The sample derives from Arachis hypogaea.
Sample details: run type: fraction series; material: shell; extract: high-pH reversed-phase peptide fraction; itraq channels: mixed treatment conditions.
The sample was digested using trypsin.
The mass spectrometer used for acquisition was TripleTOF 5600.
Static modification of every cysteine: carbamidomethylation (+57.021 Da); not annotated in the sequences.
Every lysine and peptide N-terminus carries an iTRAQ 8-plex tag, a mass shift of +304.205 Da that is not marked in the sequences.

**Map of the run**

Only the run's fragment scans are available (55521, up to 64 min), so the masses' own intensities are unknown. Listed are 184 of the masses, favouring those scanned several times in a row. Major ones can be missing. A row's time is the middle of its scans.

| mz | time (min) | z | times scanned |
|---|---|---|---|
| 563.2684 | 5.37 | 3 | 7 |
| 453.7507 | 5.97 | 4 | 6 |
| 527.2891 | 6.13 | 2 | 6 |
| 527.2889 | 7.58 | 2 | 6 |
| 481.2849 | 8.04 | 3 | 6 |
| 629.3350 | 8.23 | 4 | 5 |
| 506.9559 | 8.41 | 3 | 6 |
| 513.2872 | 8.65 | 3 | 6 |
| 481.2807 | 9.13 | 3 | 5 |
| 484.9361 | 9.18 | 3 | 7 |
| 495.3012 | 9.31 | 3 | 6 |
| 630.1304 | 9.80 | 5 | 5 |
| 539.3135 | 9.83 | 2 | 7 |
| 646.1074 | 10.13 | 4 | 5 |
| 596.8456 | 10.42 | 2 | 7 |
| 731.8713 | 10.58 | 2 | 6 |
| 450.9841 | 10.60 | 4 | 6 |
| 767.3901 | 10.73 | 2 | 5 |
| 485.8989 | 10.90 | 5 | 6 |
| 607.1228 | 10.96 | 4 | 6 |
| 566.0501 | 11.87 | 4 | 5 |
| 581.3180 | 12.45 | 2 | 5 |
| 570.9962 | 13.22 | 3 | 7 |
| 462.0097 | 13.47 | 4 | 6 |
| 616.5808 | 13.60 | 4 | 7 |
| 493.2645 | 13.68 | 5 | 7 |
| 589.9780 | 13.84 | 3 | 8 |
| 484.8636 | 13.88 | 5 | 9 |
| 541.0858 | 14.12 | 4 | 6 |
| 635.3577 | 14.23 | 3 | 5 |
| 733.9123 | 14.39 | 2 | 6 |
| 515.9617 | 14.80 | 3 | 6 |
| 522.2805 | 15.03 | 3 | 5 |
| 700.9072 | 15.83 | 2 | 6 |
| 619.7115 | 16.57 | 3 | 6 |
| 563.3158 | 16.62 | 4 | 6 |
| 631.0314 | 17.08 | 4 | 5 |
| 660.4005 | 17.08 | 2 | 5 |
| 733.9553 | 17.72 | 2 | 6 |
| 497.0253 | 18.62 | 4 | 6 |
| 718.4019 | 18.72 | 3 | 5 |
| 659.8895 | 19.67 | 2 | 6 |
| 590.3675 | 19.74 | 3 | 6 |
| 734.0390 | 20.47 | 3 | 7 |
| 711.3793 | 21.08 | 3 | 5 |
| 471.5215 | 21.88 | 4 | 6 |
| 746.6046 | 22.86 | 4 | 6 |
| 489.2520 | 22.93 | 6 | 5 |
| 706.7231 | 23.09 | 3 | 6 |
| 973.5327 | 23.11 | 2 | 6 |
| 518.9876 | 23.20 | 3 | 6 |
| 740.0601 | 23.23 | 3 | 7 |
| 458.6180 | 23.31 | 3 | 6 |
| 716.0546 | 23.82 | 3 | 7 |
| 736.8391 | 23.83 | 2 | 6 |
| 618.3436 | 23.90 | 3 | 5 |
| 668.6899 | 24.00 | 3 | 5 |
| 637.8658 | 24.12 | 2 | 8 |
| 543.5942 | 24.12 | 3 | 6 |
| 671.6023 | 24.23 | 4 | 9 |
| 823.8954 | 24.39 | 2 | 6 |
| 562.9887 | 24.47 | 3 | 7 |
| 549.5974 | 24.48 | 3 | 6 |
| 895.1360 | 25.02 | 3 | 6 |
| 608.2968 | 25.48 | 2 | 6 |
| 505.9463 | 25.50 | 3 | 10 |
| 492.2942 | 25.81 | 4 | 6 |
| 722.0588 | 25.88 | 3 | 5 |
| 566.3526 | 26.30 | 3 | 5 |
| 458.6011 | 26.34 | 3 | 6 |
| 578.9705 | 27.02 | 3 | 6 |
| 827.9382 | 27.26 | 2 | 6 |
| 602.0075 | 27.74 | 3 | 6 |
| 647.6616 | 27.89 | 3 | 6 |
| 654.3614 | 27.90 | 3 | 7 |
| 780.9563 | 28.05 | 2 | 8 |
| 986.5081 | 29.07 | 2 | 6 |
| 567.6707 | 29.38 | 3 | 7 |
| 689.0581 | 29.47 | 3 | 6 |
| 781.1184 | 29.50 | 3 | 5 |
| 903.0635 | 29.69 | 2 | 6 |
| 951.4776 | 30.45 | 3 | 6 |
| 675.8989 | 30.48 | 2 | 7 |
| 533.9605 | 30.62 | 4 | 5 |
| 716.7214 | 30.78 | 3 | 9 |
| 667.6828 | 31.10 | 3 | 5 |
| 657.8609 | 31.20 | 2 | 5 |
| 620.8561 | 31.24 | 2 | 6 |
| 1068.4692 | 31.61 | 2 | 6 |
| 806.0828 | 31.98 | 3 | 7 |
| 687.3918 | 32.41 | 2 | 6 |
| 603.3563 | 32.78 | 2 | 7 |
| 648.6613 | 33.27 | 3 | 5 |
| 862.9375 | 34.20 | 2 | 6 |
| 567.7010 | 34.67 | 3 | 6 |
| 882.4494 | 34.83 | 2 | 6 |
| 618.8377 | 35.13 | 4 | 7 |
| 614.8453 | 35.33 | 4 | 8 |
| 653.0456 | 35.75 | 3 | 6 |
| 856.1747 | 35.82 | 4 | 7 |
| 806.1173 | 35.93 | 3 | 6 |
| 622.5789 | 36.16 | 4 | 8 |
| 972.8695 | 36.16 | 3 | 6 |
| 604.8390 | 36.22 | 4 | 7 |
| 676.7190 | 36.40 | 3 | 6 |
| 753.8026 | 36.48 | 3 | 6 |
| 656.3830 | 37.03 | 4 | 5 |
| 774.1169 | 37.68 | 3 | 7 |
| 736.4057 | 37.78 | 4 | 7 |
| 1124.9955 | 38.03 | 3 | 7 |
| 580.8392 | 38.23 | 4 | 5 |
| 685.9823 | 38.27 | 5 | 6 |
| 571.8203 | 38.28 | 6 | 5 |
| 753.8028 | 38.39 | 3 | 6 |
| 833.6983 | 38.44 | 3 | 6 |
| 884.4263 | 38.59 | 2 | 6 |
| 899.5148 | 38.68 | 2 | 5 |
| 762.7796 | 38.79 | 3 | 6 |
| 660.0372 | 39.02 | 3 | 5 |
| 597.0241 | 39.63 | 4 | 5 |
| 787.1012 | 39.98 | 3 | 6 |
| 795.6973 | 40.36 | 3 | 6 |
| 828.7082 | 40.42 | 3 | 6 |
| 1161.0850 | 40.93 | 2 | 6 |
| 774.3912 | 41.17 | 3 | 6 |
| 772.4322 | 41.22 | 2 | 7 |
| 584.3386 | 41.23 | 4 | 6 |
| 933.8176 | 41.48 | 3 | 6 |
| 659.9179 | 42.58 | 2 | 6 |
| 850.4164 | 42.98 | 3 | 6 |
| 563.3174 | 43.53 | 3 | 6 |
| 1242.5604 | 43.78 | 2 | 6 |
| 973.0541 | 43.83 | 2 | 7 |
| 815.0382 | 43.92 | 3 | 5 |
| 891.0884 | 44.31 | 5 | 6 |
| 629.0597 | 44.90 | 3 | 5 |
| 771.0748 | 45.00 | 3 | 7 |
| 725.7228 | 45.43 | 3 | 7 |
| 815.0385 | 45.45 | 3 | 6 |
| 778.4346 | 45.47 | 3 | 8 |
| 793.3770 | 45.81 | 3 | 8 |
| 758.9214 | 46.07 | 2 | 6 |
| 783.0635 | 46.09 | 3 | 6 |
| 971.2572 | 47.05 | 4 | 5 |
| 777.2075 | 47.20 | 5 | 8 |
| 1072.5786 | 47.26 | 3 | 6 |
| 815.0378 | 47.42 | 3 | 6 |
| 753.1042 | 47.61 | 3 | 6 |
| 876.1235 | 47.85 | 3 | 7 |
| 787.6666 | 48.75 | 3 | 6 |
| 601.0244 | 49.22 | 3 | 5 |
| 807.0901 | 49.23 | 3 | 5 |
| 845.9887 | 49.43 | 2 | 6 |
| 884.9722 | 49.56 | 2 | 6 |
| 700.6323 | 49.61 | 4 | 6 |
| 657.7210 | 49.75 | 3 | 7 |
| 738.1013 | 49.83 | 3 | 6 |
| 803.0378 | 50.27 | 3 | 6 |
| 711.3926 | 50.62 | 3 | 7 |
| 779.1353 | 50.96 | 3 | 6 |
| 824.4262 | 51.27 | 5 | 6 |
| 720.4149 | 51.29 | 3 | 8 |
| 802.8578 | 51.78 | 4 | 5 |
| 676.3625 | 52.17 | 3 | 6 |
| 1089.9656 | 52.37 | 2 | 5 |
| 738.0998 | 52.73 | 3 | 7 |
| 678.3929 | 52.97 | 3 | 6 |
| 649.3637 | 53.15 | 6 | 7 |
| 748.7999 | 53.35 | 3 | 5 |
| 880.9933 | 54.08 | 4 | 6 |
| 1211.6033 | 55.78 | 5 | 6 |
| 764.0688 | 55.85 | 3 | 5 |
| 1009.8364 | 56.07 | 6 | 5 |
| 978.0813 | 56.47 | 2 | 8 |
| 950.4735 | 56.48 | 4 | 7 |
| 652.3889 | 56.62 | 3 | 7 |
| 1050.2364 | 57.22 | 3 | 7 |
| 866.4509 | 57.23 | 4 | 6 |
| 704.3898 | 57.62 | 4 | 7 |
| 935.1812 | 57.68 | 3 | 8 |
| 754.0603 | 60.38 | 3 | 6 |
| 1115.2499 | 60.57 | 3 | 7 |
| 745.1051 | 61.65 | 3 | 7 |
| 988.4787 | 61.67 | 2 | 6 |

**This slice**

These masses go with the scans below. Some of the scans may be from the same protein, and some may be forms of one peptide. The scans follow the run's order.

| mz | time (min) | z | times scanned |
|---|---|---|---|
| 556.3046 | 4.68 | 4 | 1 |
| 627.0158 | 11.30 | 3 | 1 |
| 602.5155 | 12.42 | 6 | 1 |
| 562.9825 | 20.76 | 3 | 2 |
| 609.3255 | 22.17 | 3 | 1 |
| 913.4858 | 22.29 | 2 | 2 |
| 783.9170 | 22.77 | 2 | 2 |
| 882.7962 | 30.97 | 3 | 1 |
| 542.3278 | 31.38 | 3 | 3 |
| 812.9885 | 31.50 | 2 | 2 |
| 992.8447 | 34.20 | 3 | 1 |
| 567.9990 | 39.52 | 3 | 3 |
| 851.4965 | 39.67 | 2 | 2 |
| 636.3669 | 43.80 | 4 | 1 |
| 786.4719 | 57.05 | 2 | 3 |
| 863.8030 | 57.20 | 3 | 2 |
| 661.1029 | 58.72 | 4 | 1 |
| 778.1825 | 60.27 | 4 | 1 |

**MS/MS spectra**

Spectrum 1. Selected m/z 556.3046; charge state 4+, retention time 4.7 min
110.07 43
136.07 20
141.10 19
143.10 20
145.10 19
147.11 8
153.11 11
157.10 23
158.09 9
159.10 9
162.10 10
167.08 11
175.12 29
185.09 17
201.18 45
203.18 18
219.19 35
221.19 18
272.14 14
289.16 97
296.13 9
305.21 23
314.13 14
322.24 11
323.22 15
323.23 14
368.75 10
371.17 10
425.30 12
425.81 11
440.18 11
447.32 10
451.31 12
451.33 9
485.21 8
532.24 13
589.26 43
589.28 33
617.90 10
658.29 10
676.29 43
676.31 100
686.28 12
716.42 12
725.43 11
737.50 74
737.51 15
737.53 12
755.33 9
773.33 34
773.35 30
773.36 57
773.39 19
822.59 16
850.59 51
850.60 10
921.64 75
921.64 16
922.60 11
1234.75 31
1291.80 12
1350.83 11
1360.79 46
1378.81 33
Ranked matches: {"KIAPTDGSAPSGGADNR": "confident, 99%"}
Protein: Ribonuclease (Ahy_A08g041069, A0A445C1J4)
Annotated peaks: 676.31: y7, 289.16: y2, 921.64: b3, 1360.79: b8-H2O, 589.26: y6, 1378.81: b8, 1234.75: b6, 773.35: y8, 175.12: y1, 157.10: int(PS-CO), 185.09: int(PS), 822.59: a2, 737.51: b1, 272.14: y2-NH3, 314.13: int(PTD), 532.24: y5, 716.42: b9-H2O++, 1291.80: b7, 725.43: b9++, 167.08: int(PS-H2O), 658.29: y7-H2O, 850.60: b2, 296.13: int(PTD-H2O), 755.33: y8-H2O, 158.09: y1-NH3

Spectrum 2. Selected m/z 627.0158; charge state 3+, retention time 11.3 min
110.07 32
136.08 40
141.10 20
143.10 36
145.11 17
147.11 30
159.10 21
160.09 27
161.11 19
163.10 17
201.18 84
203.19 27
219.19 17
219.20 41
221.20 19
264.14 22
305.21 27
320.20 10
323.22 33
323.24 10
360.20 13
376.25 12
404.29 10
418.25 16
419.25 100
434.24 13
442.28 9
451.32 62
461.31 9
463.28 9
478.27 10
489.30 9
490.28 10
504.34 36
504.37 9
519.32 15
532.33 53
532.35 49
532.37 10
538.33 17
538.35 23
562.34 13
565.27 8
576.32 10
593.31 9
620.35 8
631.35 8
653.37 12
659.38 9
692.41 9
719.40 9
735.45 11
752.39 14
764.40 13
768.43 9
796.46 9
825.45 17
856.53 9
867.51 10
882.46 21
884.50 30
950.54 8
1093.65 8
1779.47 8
Ranked matches: {"NLPPSALGGDDSK": "confident, 99%"}
Protein: Ribonuclease (Ahy_A08g041069, A0A445C1J4)
Annotated peaks: 419.25: b1, 451.32: y1, 532.33: b2, 504.34: a2, 538.35: y2, 882.46: y6, 653.37: y3, 796.46: b5-NH3, 1093.65: b9-H2O

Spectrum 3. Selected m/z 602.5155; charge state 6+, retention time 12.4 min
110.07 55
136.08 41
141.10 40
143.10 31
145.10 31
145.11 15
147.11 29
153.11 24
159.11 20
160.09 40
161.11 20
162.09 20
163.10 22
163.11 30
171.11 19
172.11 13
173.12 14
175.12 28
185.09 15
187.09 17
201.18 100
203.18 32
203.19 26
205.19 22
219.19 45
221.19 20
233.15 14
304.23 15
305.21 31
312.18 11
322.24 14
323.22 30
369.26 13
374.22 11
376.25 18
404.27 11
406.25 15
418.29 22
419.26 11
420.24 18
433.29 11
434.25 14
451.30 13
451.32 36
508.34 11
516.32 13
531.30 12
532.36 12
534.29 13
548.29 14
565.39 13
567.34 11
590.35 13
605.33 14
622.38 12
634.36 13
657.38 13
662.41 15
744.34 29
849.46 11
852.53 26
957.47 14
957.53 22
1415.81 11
Ranked matches: no reliable match

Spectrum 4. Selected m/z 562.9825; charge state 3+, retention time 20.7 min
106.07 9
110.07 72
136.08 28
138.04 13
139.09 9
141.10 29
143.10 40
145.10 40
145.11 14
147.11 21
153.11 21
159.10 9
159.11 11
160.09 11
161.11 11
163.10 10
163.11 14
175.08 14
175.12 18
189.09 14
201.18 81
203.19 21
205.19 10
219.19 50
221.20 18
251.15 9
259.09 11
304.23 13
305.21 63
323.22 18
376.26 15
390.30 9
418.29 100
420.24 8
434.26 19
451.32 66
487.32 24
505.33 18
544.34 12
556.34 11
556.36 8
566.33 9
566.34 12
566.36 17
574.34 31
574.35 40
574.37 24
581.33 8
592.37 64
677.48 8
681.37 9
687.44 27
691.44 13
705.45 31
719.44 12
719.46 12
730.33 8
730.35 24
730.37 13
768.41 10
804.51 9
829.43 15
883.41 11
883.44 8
Ranked matches: {"LSSLVDSDDK": "confident, 99%"}
Protein: CBM20 domain-containing protein (Ahy_B09g099418, A0A444XTP1)
Annotated peaks: 418.29: b1, 451.32: y1, 592.37: b3, 305.21: whole tag, 574.35: b3-H2O, 705.45: b4, 687.44: b4-H2O, 487.32: b2-H2O, 505.33: b2, 566.34: y2, 768.41: y4, 681.37: y3, 390.30: a1, 804.51: b5, 883.44: y5

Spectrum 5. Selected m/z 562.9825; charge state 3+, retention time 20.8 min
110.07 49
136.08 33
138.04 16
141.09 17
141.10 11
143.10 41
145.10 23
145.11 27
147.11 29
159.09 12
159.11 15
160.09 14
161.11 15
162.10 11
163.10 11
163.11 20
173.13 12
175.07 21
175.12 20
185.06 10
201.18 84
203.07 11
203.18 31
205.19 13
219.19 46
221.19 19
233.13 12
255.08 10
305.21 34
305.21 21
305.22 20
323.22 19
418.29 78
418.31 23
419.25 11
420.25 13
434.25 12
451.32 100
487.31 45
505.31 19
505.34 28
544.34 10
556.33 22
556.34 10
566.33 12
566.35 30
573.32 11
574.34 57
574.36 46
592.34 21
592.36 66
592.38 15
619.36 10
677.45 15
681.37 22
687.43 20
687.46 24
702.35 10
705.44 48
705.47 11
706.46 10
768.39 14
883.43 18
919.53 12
The same precursor as scan 4 and at about the same time. Recurring here: that scan's b1, b2, b3, b4, y1, y2, y3 and y5.
Ranked matches: {"LSSLVDSDDK": "confident, 99%"}
Protein: CBM20 domain-containing protein (Ahy_B09g099418, A0A444XTP1)
Annotated peaks: 451.32: y1, 418.29: b1, 592.36: b3, 574.34: b3-H2O, 705.44: b4, 487.31: b2-H2O, 566.35: y2, 505.34: b2, 681.37: y3, 305.21: whole tag, 687.43: b4-H2O, 883.43: y5, 677.45: a4, 768.39: y4, 919.53: b6

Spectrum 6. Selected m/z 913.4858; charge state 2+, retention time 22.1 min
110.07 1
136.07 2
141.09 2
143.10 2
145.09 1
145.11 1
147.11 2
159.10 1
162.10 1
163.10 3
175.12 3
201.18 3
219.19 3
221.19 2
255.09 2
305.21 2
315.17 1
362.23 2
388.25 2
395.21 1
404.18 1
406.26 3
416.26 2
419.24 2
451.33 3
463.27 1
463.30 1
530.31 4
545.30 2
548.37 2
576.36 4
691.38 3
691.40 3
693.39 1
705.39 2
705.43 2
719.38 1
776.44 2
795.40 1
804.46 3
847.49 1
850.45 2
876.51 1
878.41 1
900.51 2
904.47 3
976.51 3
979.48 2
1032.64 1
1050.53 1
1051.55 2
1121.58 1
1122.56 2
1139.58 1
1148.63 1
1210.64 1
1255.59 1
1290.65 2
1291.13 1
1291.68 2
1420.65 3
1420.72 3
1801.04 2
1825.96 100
Ranked matches: {"TGIEAAEYAAEIQR": "confident, 99%"}
Protein: Glutamyl-tRNA(Gln) amidotransferase subunit B, chloroplastic/mitochondrial (GATB, A0A445DNI1)
Annotated peaks: 1825.96: precursor, 576.36: b3, 904.47: precursor-H2O++, 1420.72: y13, 406.26: b1, 175.12: y1, 976.51: b7, 776.44: b5, 416.26: y3, 979.48: y8, 305.21: whole tag, 548.37: a3, 545.30: y4, 136.07: imm. Y, 850.45: y7, 1139.58: b8, 463.27: b2, 847.49: b6, 1210.64: b9, 1121.58: b8-H2O, 1050.53: y9

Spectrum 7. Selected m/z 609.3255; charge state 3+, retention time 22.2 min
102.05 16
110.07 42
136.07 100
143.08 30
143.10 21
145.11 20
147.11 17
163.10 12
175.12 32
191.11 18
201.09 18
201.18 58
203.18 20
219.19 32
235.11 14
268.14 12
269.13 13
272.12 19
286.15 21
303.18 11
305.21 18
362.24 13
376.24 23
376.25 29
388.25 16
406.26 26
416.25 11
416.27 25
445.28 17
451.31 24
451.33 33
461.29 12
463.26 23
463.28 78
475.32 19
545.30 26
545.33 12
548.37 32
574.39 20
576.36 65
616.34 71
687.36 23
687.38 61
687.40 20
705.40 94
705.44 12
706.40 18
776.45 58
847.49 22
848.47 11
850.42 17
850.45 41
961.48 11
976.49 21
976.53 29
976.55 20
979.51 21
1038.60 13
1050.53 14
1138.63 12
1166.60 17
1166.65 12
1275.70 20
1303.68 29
The same neutral mass as scan 6, in a different charge state and at about the same time. The peaks in common include that scan's b5, b6, b7, y1, y3, y4, y7 and y9.
Ranked matches: {"TGIEAAEYAAEIQR": "confident, 99%"}
Protein: Glutamyl-tRNA(Gln) amidotransferase subunit B, chloroplastic/mitochondrial (GATB, A0A445DNI1)
Annotated peaks: 136.07: imm. Y, 705.40: b4, 463.28: b2, 616.34: y5, 576.36: b3, 687.38: y6, 776.45: b5, 850.45: y7, 548.37: a3, 175.12: y1, 143.08: int(AA), 976.53: b7, 406.26: b1, 545.30: y4, 416.27: y3, 847.49: b6, 286.15: y2-NH3, 687.40: b4-H2O, 272.12: int(EAA), 305.21: whole tag, 201.09: int(EA), 102.05: imm. E, 1050.53: y9, 303.18: y2, 961.48: y8-H2O

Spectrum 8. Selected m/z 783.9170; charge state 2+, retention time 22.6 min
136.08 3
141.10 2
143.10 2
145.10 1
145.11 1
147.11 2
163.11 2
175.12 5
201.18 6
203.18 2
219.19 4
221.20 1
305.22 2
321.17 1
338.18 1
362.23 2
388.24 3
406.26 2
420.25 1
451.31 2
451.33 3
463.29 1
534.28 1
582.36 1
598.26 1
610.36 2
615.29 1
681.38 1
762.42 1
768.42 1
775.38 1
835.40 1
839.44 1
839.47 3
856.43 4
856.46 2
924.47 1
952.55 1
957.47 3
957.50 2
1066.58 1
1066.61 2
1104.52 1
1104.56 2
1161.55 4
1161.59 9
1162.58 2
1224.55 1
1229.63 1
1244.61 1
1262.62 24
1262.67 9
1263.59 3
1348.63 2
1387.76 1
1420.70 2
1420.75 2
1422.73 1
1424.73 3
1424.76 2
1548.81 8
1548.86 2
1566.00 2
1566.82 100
Ranked matches: {"TGFTGALNYYR": "tentative, 45%", "TGFTGAINYYR": "tentative, 45%"}
The sequence fits with Ile and with Leu.
Protein: soluble epoxide hydrolase (Ahy_A06g027358, A0A445CND5)
Annotated peaks for the leading candidate: 1566.82: precursor, 1161.59: y10, 175.12: y1, 856.43: y7, 136.08: imm. Y, 957.47: y8, 839.47: b6, 406.26: b1, 305.22: whole tag, 1104.56: y9, 610.36: b3, 768.42: b5, 598.26: y4-NH3, 463.29: b2, 338.18: y2, 582.36: a3, 952.55: b7, 1229.63: b9, 615.29: y4, 1066.58: b8

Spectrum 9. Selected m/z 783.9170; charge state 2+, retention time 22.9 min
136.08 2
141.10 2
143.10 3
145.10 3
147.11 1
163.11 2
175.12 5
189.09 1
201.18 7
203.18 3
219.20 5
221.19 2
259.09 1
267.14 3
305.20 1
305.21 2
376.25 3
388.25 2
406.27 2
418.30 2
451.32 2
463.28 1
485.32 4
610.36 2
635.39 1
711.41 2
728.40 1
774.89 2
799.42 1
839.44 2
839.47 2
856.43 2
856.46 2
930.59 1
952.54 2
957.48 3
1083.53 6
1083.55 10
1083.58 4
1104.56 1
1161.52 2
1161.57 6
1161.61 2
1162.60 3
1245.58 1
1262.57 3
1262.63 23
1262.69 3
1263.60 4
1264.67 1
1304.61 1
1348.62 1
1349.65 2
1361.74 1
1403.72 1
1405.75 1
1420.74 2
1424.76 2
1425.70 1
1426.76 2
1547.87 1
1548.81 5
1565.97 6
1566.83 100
Ranked matches: {"TGFTGALNYYR": "tentative, 45%", "TGFTGAINYYR": "tentative, 45%"}
The sequence fits with Ile and with Leu.
Protein: soluble epoxide hydrolase (Ahy_A06g027358, A0A445CND5)
Annotated peaks for the leading candidate: 1566.83: precursor, 1161.57: y10, 175.12: y1, 957.48: y8, 952.54: b7, 406.27: b1, 856.43: y7, 305.21: whole tag, 136.08: imm. Y, 839.44: b6, 610.36: b3, 711.41: b4, 1104.56: y9, 463.28: b2, 799.42: y6

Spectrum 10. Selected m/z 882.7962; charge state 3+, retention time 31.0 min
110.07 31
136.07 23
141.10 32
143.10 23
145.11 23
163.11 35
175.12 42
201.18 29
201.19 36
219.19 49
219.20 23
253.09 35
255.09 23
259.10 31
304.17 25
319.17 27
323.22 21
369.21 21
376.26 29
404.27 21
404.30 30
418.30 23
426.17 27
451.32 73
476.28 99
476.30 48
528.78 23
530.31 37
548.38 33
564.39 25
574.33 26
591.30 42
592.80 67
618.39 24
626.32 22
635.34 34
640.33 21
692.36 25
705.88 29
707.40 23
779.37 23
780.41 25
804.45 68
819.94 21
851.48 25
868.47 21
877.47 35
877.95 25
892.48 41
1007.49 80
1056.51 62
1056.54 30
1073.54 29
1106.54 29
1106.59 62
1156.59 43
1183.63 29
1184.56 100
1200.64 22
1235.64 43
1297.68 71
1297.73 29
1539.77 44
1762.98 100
Ranked matches: {"ALEEGHDQLLEVDLSTN(+0.98)SITR via the M+1 peak": "leaning, 65%"}
Protein: WPP domain-containing protein (Ahy_A02g008116, A0A445EE22), if the peptide is right
Annotated peaks: 1184.56: b8, 476.28: y4, 1007.49: y9, 1297.68: b9, 804.45: b5, 592.80: b8++, 1106.59: y10, 1539.77: b11, 1235.64: y11, 591.30: y5, 892.48: y8, 877.47: b13++, 110.07: imm. H, 1056.54: b7, 705.88: b10++, 692.36: y6, 618.39: b3, 640.33: b9-H2O++, 819.94: b12++

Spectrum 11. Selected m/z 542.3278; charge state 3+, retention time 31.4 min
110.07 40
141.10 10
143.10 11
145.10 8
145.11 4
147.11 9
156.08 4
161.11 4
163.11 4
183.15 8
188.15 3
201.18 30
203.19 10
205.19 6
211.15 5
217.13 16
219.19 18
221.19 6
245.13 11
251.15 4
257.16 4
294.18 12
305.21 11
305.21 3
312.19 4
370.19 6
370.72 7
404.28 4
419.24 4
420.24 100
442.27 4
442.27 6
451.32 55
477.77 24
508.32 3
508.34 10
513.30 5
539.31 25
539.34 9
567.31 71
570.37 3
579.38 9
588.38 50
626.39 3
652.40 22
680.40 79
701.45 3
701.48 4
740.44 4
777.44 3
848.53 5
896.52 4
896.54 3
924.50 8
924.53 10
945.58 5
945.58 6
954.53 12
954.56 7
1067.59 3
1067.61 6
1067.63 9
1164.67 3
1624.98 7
Ranked matches: {"DFLPFLHK": "confident, 99%"}
Protein: Ribonuclease (Ahy_A08g041069, A0A445C1J4)
Annotated peaks: 420.24: b1, 680.40: b3, 567.31: b2, 451.32: y1, 588.38: y2, 110.07: imm. H, 539.31: a2, 652.40: a3, 924.50: b5, 945.58: y5, 848.53: y4, 251.15: int(LH), 896.52: a5, 777.44: b4, 570.37: y2-H2O, 305.21: whole tag

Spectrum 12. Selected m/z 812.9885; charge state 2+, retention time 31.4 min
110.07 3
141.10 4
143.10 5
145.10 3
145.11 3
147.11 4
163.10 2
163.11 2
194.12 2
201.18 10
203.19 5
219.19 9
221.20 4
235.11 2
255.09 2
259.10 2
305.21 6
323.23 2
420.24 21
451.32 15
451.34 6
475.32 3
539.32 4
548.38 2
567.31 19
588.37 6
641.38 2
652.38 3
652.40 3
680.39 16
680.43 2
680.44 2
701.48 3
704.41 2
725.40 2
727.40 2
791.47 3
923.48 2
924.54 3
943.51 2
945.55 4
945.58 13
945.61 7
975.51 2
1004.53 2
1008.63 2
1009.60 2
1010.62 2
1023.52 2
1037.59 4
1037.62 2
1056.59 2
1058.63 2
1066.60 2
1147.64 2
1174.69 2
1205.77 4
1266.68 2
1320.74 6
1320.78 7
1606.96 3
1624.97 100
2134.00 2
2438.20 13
The same neutral mass as scan 11, in a different charge state and at about the same time. Recurring here: that scan's b1, b2, b3, y1, y2 and y5.
Ranked matches: {"DFLPFLHK": "confident, 98%"}
Protein: Ribonuclease (Ahy_A08g041069, A0A445C1J4)
Annotated peaks: 1624.97: precursor, 420.24: b1, 567.31: b2, 680.39: b3, 451.32: y1, 945.58: y5, 305.21: whole tag, 588.37: y2, 1037.59: b6, 539.32: a2, 110.07: imm. H, 652.40: a3, 1009.60: a6

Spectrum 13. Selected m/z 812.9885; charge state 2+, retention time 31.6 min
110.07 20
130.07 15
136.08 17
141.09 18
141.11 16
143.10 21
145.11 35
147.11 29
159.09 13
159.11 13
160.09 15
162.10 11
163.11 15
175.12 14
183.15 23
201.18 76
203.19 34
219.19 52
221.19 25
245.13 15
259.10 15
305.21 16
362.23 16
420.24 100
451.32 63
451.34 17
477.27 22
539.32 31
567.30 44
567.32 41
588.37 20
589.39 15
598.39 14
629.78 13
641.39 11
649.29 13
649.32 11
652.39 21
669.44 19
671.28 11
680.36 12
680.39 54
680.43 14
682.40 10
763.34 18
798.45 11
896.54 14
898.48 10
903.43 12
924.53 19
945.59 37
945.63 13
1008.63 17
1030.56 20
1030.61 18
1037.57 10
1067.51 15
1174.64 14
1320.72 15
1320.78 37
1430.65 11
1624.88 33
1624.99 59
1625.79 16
Same precursor as scan 12 and at about the same time. Recurring here: scan 12's b1, b2, b3, y1, y2 and y5.
Ranked matches: {"DFLPFLHK": "confident, 99%"}
Protein: Ribonuclease (Ahy_A08g041069, A0A445C1J4)
Annotated peaks: 420.24: b1, 451.32: y1, 680.39: b3, 567.30: b2, 945.59: y5, 539.32: a2, 652.39: a3, 588.37: y2, 110.07: imm. H, 924.53: b5, 1174.64: b7

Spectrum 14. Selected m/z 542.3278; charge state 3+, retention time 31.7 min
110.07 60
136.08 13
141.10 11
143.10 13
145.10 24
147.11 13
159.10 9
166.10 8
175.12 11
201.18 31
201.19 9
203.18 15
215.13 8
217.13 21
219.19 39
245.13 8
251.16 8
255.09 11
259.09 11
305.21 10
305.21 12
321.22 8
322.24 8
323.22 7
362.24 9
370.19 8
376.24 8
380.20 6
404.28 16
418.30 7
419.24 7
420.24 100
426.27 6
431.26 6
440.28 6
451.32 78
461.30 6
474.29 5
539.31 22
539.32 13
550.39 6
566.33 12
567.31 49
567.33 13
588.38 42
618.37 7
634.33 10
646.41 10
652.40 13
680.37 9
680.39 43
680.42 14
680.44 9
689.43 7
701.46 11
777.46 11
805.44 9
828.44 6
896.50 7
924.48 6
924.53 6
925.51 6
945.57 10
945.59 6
The same precursor as scan 11 and at about the same time. Shared peaks include that scan's b1, b2, b3, b4, y1, y2 and y5.
Ranked matches: {"DFLPFLHK": "confident, 99%"}
Protein: Ribonuclease (Ahy_A08g041069, A0A445C1J4)
Annotated peaks: 420.24: b1, 451.32: y1, 110.07: imm. H, 567.31: b2, 680.39: b3, 588.38: y2, 539.31: a2, 217.13: int(PF-CO), 652.40: a3, 305.21: whole tag, 701.46: y3, 777.46: b4, 245.13: int(PF), 924.53: b5, 945.59: y5

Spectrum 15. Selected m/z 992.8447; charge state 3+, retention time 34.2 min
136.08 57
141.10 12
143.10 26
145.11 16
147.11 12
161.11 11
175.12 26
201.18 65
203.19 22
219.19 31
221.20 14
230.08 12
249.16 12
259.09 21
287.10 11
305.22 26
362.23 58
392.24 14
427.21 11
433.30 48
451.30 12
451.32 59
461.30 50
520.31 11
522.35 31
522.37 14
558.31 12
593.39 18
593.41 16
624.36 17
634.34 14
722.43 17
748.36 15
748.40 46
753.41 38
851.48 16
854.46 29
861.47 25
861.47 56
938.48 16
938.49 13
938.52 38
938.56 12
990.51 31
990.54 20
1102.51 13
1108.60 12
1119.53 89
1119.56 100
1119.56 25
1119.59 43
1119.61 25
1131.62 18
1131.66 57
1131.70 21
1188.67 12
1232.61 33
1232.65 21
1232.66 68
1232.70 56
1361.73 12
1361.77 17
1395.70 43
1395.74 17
Ranked matches: {"SQNNLEELYLMNDGISEEAAK": "confident, 99%"}
Protein: WPP domain-containing protein (Ahy_A02g008116, A0A445EE22)
Annotated peaks: 1119.56: b7, 451.32: y1, 136.08: imm. Y, 861.47: b5, 433.30: y1-H2O, 748.40: b4, 1395.70: b9, 938.52: y6, 990.51: b6, 522.35: y2, 1232.65: b8, 593.39: y3, 722.43: y4, 851.48: y5, 392.24: b1, 634.34: b3, 1102.51: b7-NH3, 1108.60: y8, 520.31: b2

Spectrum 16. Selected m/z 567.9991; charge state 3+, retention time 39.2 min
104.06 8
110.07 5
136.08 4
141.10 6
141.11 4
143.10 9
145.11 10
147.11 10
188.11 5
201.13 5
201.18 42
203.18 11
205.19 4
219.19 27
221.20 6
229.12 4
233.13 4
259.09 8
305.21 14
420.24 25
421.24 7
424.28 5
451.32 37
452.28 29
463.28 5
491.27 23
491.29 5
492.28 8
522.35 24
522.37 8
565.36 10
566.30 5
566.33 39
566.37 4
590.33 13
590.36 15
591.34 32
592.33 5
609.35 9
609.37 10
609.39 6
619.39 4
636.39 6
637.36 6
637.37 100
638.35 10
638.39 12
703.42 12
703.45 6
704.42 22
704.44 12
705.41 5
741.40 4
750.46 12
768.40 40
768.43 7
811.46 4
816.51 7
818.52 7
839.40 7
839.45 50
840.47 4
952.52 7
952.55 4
Ranked matches: {"FNAMALLDAK": "confident, 99%"}
Protein: Ribonuclease (Ahy_A08g041069, A0A445C1J4)
Annotated peaks: 839.45: b5, 768.40: b4, 566.33: b2, 451.32: y1, 452.28: b1, 522.35: y2, 305.21: whole tag, 750.46: y4, 609.37: a3, 104.06: imm. M, 952.52: b6, 637.36: b3, 424.28: a1

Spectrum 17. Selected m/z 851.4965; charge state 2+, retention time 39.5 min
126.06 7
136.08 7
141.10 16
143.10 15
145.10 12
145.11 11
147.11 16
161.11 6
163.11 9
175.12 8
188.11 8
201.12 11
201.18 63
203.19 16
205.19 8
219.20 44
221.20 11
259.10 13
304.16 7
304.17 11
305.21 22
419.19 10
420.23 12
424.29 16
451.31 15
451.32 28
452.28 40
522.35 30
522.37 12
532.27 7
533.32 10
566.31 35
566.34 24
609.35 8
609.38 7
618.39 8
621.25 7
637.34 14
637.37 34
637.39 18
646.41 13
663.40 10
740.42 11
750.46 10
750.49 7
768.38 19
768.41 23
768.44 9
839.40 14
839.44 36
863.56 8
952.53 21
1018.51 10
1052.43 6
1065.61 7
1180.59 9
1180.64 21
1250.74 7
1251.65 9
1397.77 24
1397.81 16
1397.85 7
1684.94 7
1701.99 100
Same neutral mass as scan 16, in a different charge state and at about the same time. Recurring here: scan 16's b1, b3, b4, b5, b6, y1, y2 and y4.
Ranked matches: {"FNAMALLDAK": "confident, 99%"}
Protein: Ribonuclease (Ahy_A08g041069, A0A445C1J4)
Annotated peaks: 1701.99: precursor, 452.28: b1, 839.44: b5, 637.37: b3, 522.35: y2, 451.32: y1, 768.41: b4, 305.21: whole tag, 1180.64: b8, 952.53: b6, 637.39: y3, 424.29: a1, 750.46: y4, 533.32: y7++, 1251.65: b9, 863.56: y5, 1065.61: b7

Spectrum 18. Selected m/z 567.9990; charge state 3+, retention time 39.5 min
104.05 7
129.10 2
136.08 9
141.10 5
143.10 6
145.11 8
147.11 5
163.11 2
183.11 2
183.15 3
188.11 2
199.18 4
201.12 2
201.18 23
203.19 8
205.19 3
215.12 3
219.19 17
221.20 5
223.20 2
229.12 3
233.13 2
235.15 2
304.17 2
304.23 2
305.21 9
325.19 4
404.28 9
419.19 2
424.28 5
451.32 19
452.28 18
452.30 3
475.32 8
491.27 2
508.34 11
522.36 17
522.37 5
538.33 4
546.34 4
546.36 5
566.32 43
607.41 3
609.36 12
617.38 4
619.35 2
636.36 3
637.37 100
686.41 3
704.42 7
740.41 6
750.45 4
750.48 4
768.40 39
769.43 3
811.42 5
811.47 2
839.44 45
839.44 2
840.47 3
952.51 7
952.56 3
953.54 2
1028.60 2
Same precursor as scan 16 and at about the same time. Shared peaks include scan 16's b1, b2, b3, b4, b5, y1 and y2.
Ranked matches: {"FNAMALLDAK": "confident, 99%"}
Protein: Ribonuclease (Ahy_A08g041069, A0A445C1J4)
Annotated peaks: 637.37: b3, 566.32: b2, 768.40: b4, 451.32: y1, 452.28: b1, 522.36: y2, 609.36: a3, 305.21: whole tag, 104.05: imm. M, 740.41: a4, 424.28: a1, 538.33: a2, 229.12: int(LD), 619.35: b3-H2O, 201.12: int(LD-CO), 839.44: b5

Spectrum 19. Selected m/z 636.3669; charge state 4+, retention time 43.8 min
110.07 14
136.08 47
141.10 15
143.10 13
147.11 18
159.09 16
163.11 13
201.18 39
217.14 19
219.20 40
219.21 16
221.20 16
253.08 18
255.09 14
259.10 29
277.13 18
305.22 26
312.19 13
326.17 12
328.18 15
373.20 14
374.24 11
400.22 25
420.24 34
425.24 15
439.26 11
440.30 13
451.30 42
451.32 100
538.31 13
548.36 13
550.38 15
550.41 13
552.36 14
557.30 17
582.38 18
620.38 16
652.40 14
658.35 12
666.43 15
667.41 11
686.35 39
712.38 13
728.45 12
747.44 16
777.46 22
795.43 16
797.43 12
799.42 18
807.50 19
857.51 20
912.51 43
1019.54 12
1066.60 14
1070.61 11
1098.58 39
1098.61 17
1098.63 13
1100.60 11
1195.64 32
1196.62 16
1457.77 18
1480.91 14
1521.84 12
Ranked matches: {"DHEIIWPPMVIIQNTK": "confident, 99%"}
Protein: XS domain-containing protein (Ahy_A02g009291, A0A445EGM7)
Annotated peaks: 451.32: y1, 912.51: b5, 1098.58: b6, 686.35: b3, 420.24: b1, 1195.64: b7, 400.22: b4++, 799.42: b4, 557.30: b2, 159.09: imm. W, 552.36: y2, 110.07: imm. H, 712.38: b9++, 658.35: a3

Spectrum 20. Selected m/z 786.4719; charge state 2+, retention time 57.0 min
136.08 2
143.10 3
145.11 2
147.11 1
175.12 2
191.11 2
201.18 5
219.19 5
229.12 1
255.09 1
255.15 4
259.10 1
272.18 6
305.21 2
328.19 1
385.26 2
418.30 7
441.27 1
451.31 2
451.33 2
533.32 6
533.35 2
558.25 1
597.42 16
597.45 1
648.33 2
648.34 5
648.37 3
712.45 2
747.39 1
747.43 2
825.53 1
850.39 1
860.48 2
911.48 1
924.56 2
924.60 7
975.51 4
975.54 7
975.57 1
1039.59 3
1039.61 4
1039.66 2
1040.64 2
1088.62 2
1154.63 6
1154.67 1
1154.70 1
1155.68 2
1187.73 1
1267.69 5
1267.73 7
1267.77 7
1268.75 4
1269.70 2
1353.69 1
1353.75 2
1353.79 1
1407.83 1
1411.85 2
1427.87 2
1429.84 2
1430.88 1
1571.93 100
Ranked matches: {"LDDVIDLVIPR": "confident, 99%"}
Protein: Delta-1-pyrroline-5-carboxylate synthase (Ahy_A03g011406, A0A445DQM8)
Annotated peaks: 597.42: y5, 924.60: y8, 418.30: b1, 975.54: b6, 1154.63: y10, 272.18: y2, 533.32: b2, 648.34: b3, 1039.61: y9, 255.15: y2-NH3, 747.43: b4, 1088.62: b7, 305.21: whole tag, 175.12: y1, 712.45: y6, 385.26: y3, 825.53: y7, 328.19: int(DVI), 441.27: int(VIDL)

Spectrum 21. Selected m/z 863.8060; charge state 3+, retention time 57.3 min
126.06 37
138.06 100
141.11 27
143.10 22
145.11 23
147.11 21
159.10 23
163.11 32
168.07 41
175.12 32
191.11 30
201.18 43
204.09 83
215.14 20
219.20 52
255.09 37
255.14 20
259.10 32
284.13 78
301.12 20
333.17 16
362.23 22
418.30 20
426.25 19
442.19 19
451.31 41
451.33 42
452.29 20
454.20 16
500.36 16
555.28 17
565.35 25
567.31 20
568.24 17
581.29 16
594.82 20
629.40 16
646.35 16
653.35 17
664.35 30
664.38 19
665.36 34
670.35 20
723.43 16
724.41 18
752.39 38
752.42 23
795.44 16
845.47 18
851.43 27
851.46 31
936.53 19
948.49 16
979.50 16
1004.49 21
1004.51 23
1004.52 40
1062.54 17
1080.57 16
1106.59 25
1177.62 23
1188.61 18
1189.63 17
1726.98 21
Ranked matches: {"FN(+0.98)GQVQTLAFANFSEELLVR via the M+1 peak": "leaning, 65%"}
Protein: CBM20 domain-containing protein (Ahy_B09g099418, A0A444XTP1), if the peptide is right
Annotated peaks: 752.39: b4, 175.12: y1, 851.46: b5, 1106.59: y9, 1177.62: y10, 567.31: b2, 452.29: b1, 845.47: y7, 1062.54: b7-H2O, 629.40: y5, 1080.57: b7, 500.36: y4

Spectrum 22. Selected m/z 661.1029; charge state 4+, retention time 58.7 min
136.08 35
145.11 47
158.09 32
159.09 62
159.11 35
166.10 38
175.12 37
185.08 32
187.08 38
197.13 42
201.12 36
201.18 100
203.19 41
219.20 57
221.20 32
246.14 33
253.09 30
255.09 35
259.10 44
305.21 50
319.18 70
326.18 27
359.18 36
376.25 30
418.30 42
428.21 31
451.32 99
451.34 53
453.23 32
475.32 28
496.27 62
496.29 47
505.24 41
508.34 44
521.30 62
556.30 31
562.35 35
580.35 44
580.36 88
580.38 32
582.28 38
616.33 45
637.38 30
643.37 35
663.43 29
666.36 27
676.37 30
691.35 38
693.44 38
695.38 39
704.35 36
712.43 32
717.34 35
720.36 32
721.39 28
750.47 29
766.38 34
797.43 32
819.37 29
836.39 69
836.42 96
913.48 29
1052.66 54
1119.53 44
Ranked matches: {"TDNSNPWWTLLENAIEK via the M+2 peak": "tentative, 45%", "TDNSNPWWTLLEN(+0.98)AIEK via the M+1 peak": "doubtful, 35%"}
Either deamidation, or the instrument picked a heavier isotope.
Protein: N-acyl-aliphatic-L-amino acid amidohydrolase (Ahy_A04g018980, A0A445DF26)
Annotated peaks for the leading candidate: 451.32: y1, 580.36: y2, 836.39: b5, 159.09: imm. W, 521.30: b2, 1119.53: b7, 693.44: y3, 704.35: b4-H2O, 562.35: y2-H2O, 819.37: b5-NH3

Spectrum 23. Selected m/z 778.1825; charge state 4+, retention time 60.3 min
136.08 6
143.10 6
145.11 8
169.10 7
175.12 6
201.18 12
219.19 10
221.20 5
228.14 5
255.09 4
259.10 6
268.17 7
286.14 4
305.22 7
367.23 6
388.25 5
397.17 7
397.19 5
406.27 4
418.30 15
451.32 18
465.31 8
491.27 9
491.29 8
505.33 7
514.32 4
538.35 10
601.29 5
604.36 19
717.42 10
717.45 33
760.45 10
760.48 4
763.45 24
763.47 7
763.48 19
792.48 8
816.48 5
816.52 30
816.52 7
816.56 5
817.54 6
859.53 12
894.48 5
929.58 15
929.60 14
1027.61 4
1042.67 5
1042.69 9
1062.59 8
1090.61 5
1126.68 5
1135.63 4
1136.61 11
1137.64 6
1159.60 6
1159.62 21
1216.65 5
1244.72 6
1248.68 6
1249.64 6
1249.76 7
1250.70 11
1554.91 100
Ranked matches: {"ADLLVLLSDVEGLYSGPPSDPQSK via the M+1 peak": "fairly confident, 90%"}
Annotated peaks: 717.45: b4, 816.52: b5, 1159.62: y8, 604.36: b3, 451.32: y1, 929.60: b6, 538.35: y2, 491.27: b2, 1062.59: y7, 397.17: int(PPSD), 763.47: y4, 136.08: imm. Y, 1244.72: b9, 1042.67: b7, 1216.65: y9, 286.14: int(VEG)

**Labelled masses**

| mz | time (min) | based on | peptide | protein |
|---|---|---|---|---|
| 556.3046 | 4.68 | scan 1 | KIAPTDGSAPSGGADNR | Ribonuclease (A0A445C1J4) |
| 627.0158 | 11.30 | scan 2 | NLPPSALGGDDSK | Ribonuclease (A0A445C1J4) |
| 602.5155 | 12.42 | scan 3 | unlabelled | - |
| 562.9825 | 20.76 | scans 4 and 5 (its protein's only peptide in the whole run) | LSSLVDSDDK | CBM20 domain-containing protein (A0A444XTP1) (rests on one peptide) |
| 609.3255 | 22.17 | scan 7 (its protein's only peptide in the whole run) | TGIEAAEYAAEIQR | GATB (rests on one peptide) |
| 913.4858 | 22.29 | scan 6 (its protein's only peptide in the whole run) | TGIEAAEYAAEIQR | GATB (rests on one peptide) |
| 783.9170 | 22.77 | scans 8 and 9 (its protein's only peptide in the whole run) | TGFTGALNYYR (I or L uncertain) | soluble epoxide hydrolase (A0A445CND5) (rests on one peptide) |
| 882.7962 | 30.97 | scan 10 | ALEEGHDQLLEVDLSTN(+0.98)SITR via the M+1 peak (uncertain) | WPP domain-containing protein (A0A445EE22), if the peptide is right |
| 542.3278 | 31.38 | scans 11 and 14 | DFLPFLHK | Ribonuclease (A0A445C1J4) |
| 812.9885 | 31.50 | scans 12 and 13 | DFLPFLHK | Ribonuclease (A0A445C1J4) |
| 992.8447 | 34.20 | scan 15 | SQNNLEELYLMNDGISEEAAK | WPP domain-containing protein (A0A445EE22) |
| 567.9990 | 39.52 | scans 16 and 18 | FNAMALLDAK | Ribonuclease (A0A445C1J4) |
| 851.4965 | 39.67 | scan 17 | FNAMALLDAK | Ribonuclease (A0A445C1J4) |
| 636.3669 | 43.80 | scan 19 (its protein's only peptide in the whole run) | DHEIIWPPMVIIQNTK | XS domain-containing protein (A0A445EGM7) (rests on one peptide) |
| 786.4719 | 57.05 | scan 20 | LDDVIDLVIPR | Delta-1-pyrroline-5-carboxylate synthase (A0A445DQM8) |
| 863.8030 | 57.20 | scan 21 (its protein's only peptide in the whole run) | FN(+0.98)GQVQTLAFANFSEELLVR via the M+1 peak (uncertain) | CBM20 domain-containing protein (A0A444XTP1), if the peptide is right (rests on one peptide) |
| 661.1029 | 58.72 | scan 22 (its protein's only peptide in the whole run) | TDNSNPWWTLLENAIEK via the M+2 peak (uncertain) | N-acyl-aliphatic-L-amino acid amidohydrolase (A0A445DF26) (rests on one peptide) |
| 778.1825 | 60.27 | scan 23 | ADLLVLLSDVEGLYSGPPSDPQSK via the M+1 peak | - |

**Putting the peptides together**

- Scans 1, 2, 11, 12, 13, 14, 16, 17 and 18: 4 peptides of Ribonuclease (Ahy_A08g041069, A0A445C1J4). These scans cover residues 161-183, 461-477 and 580-587 of its 992 residues.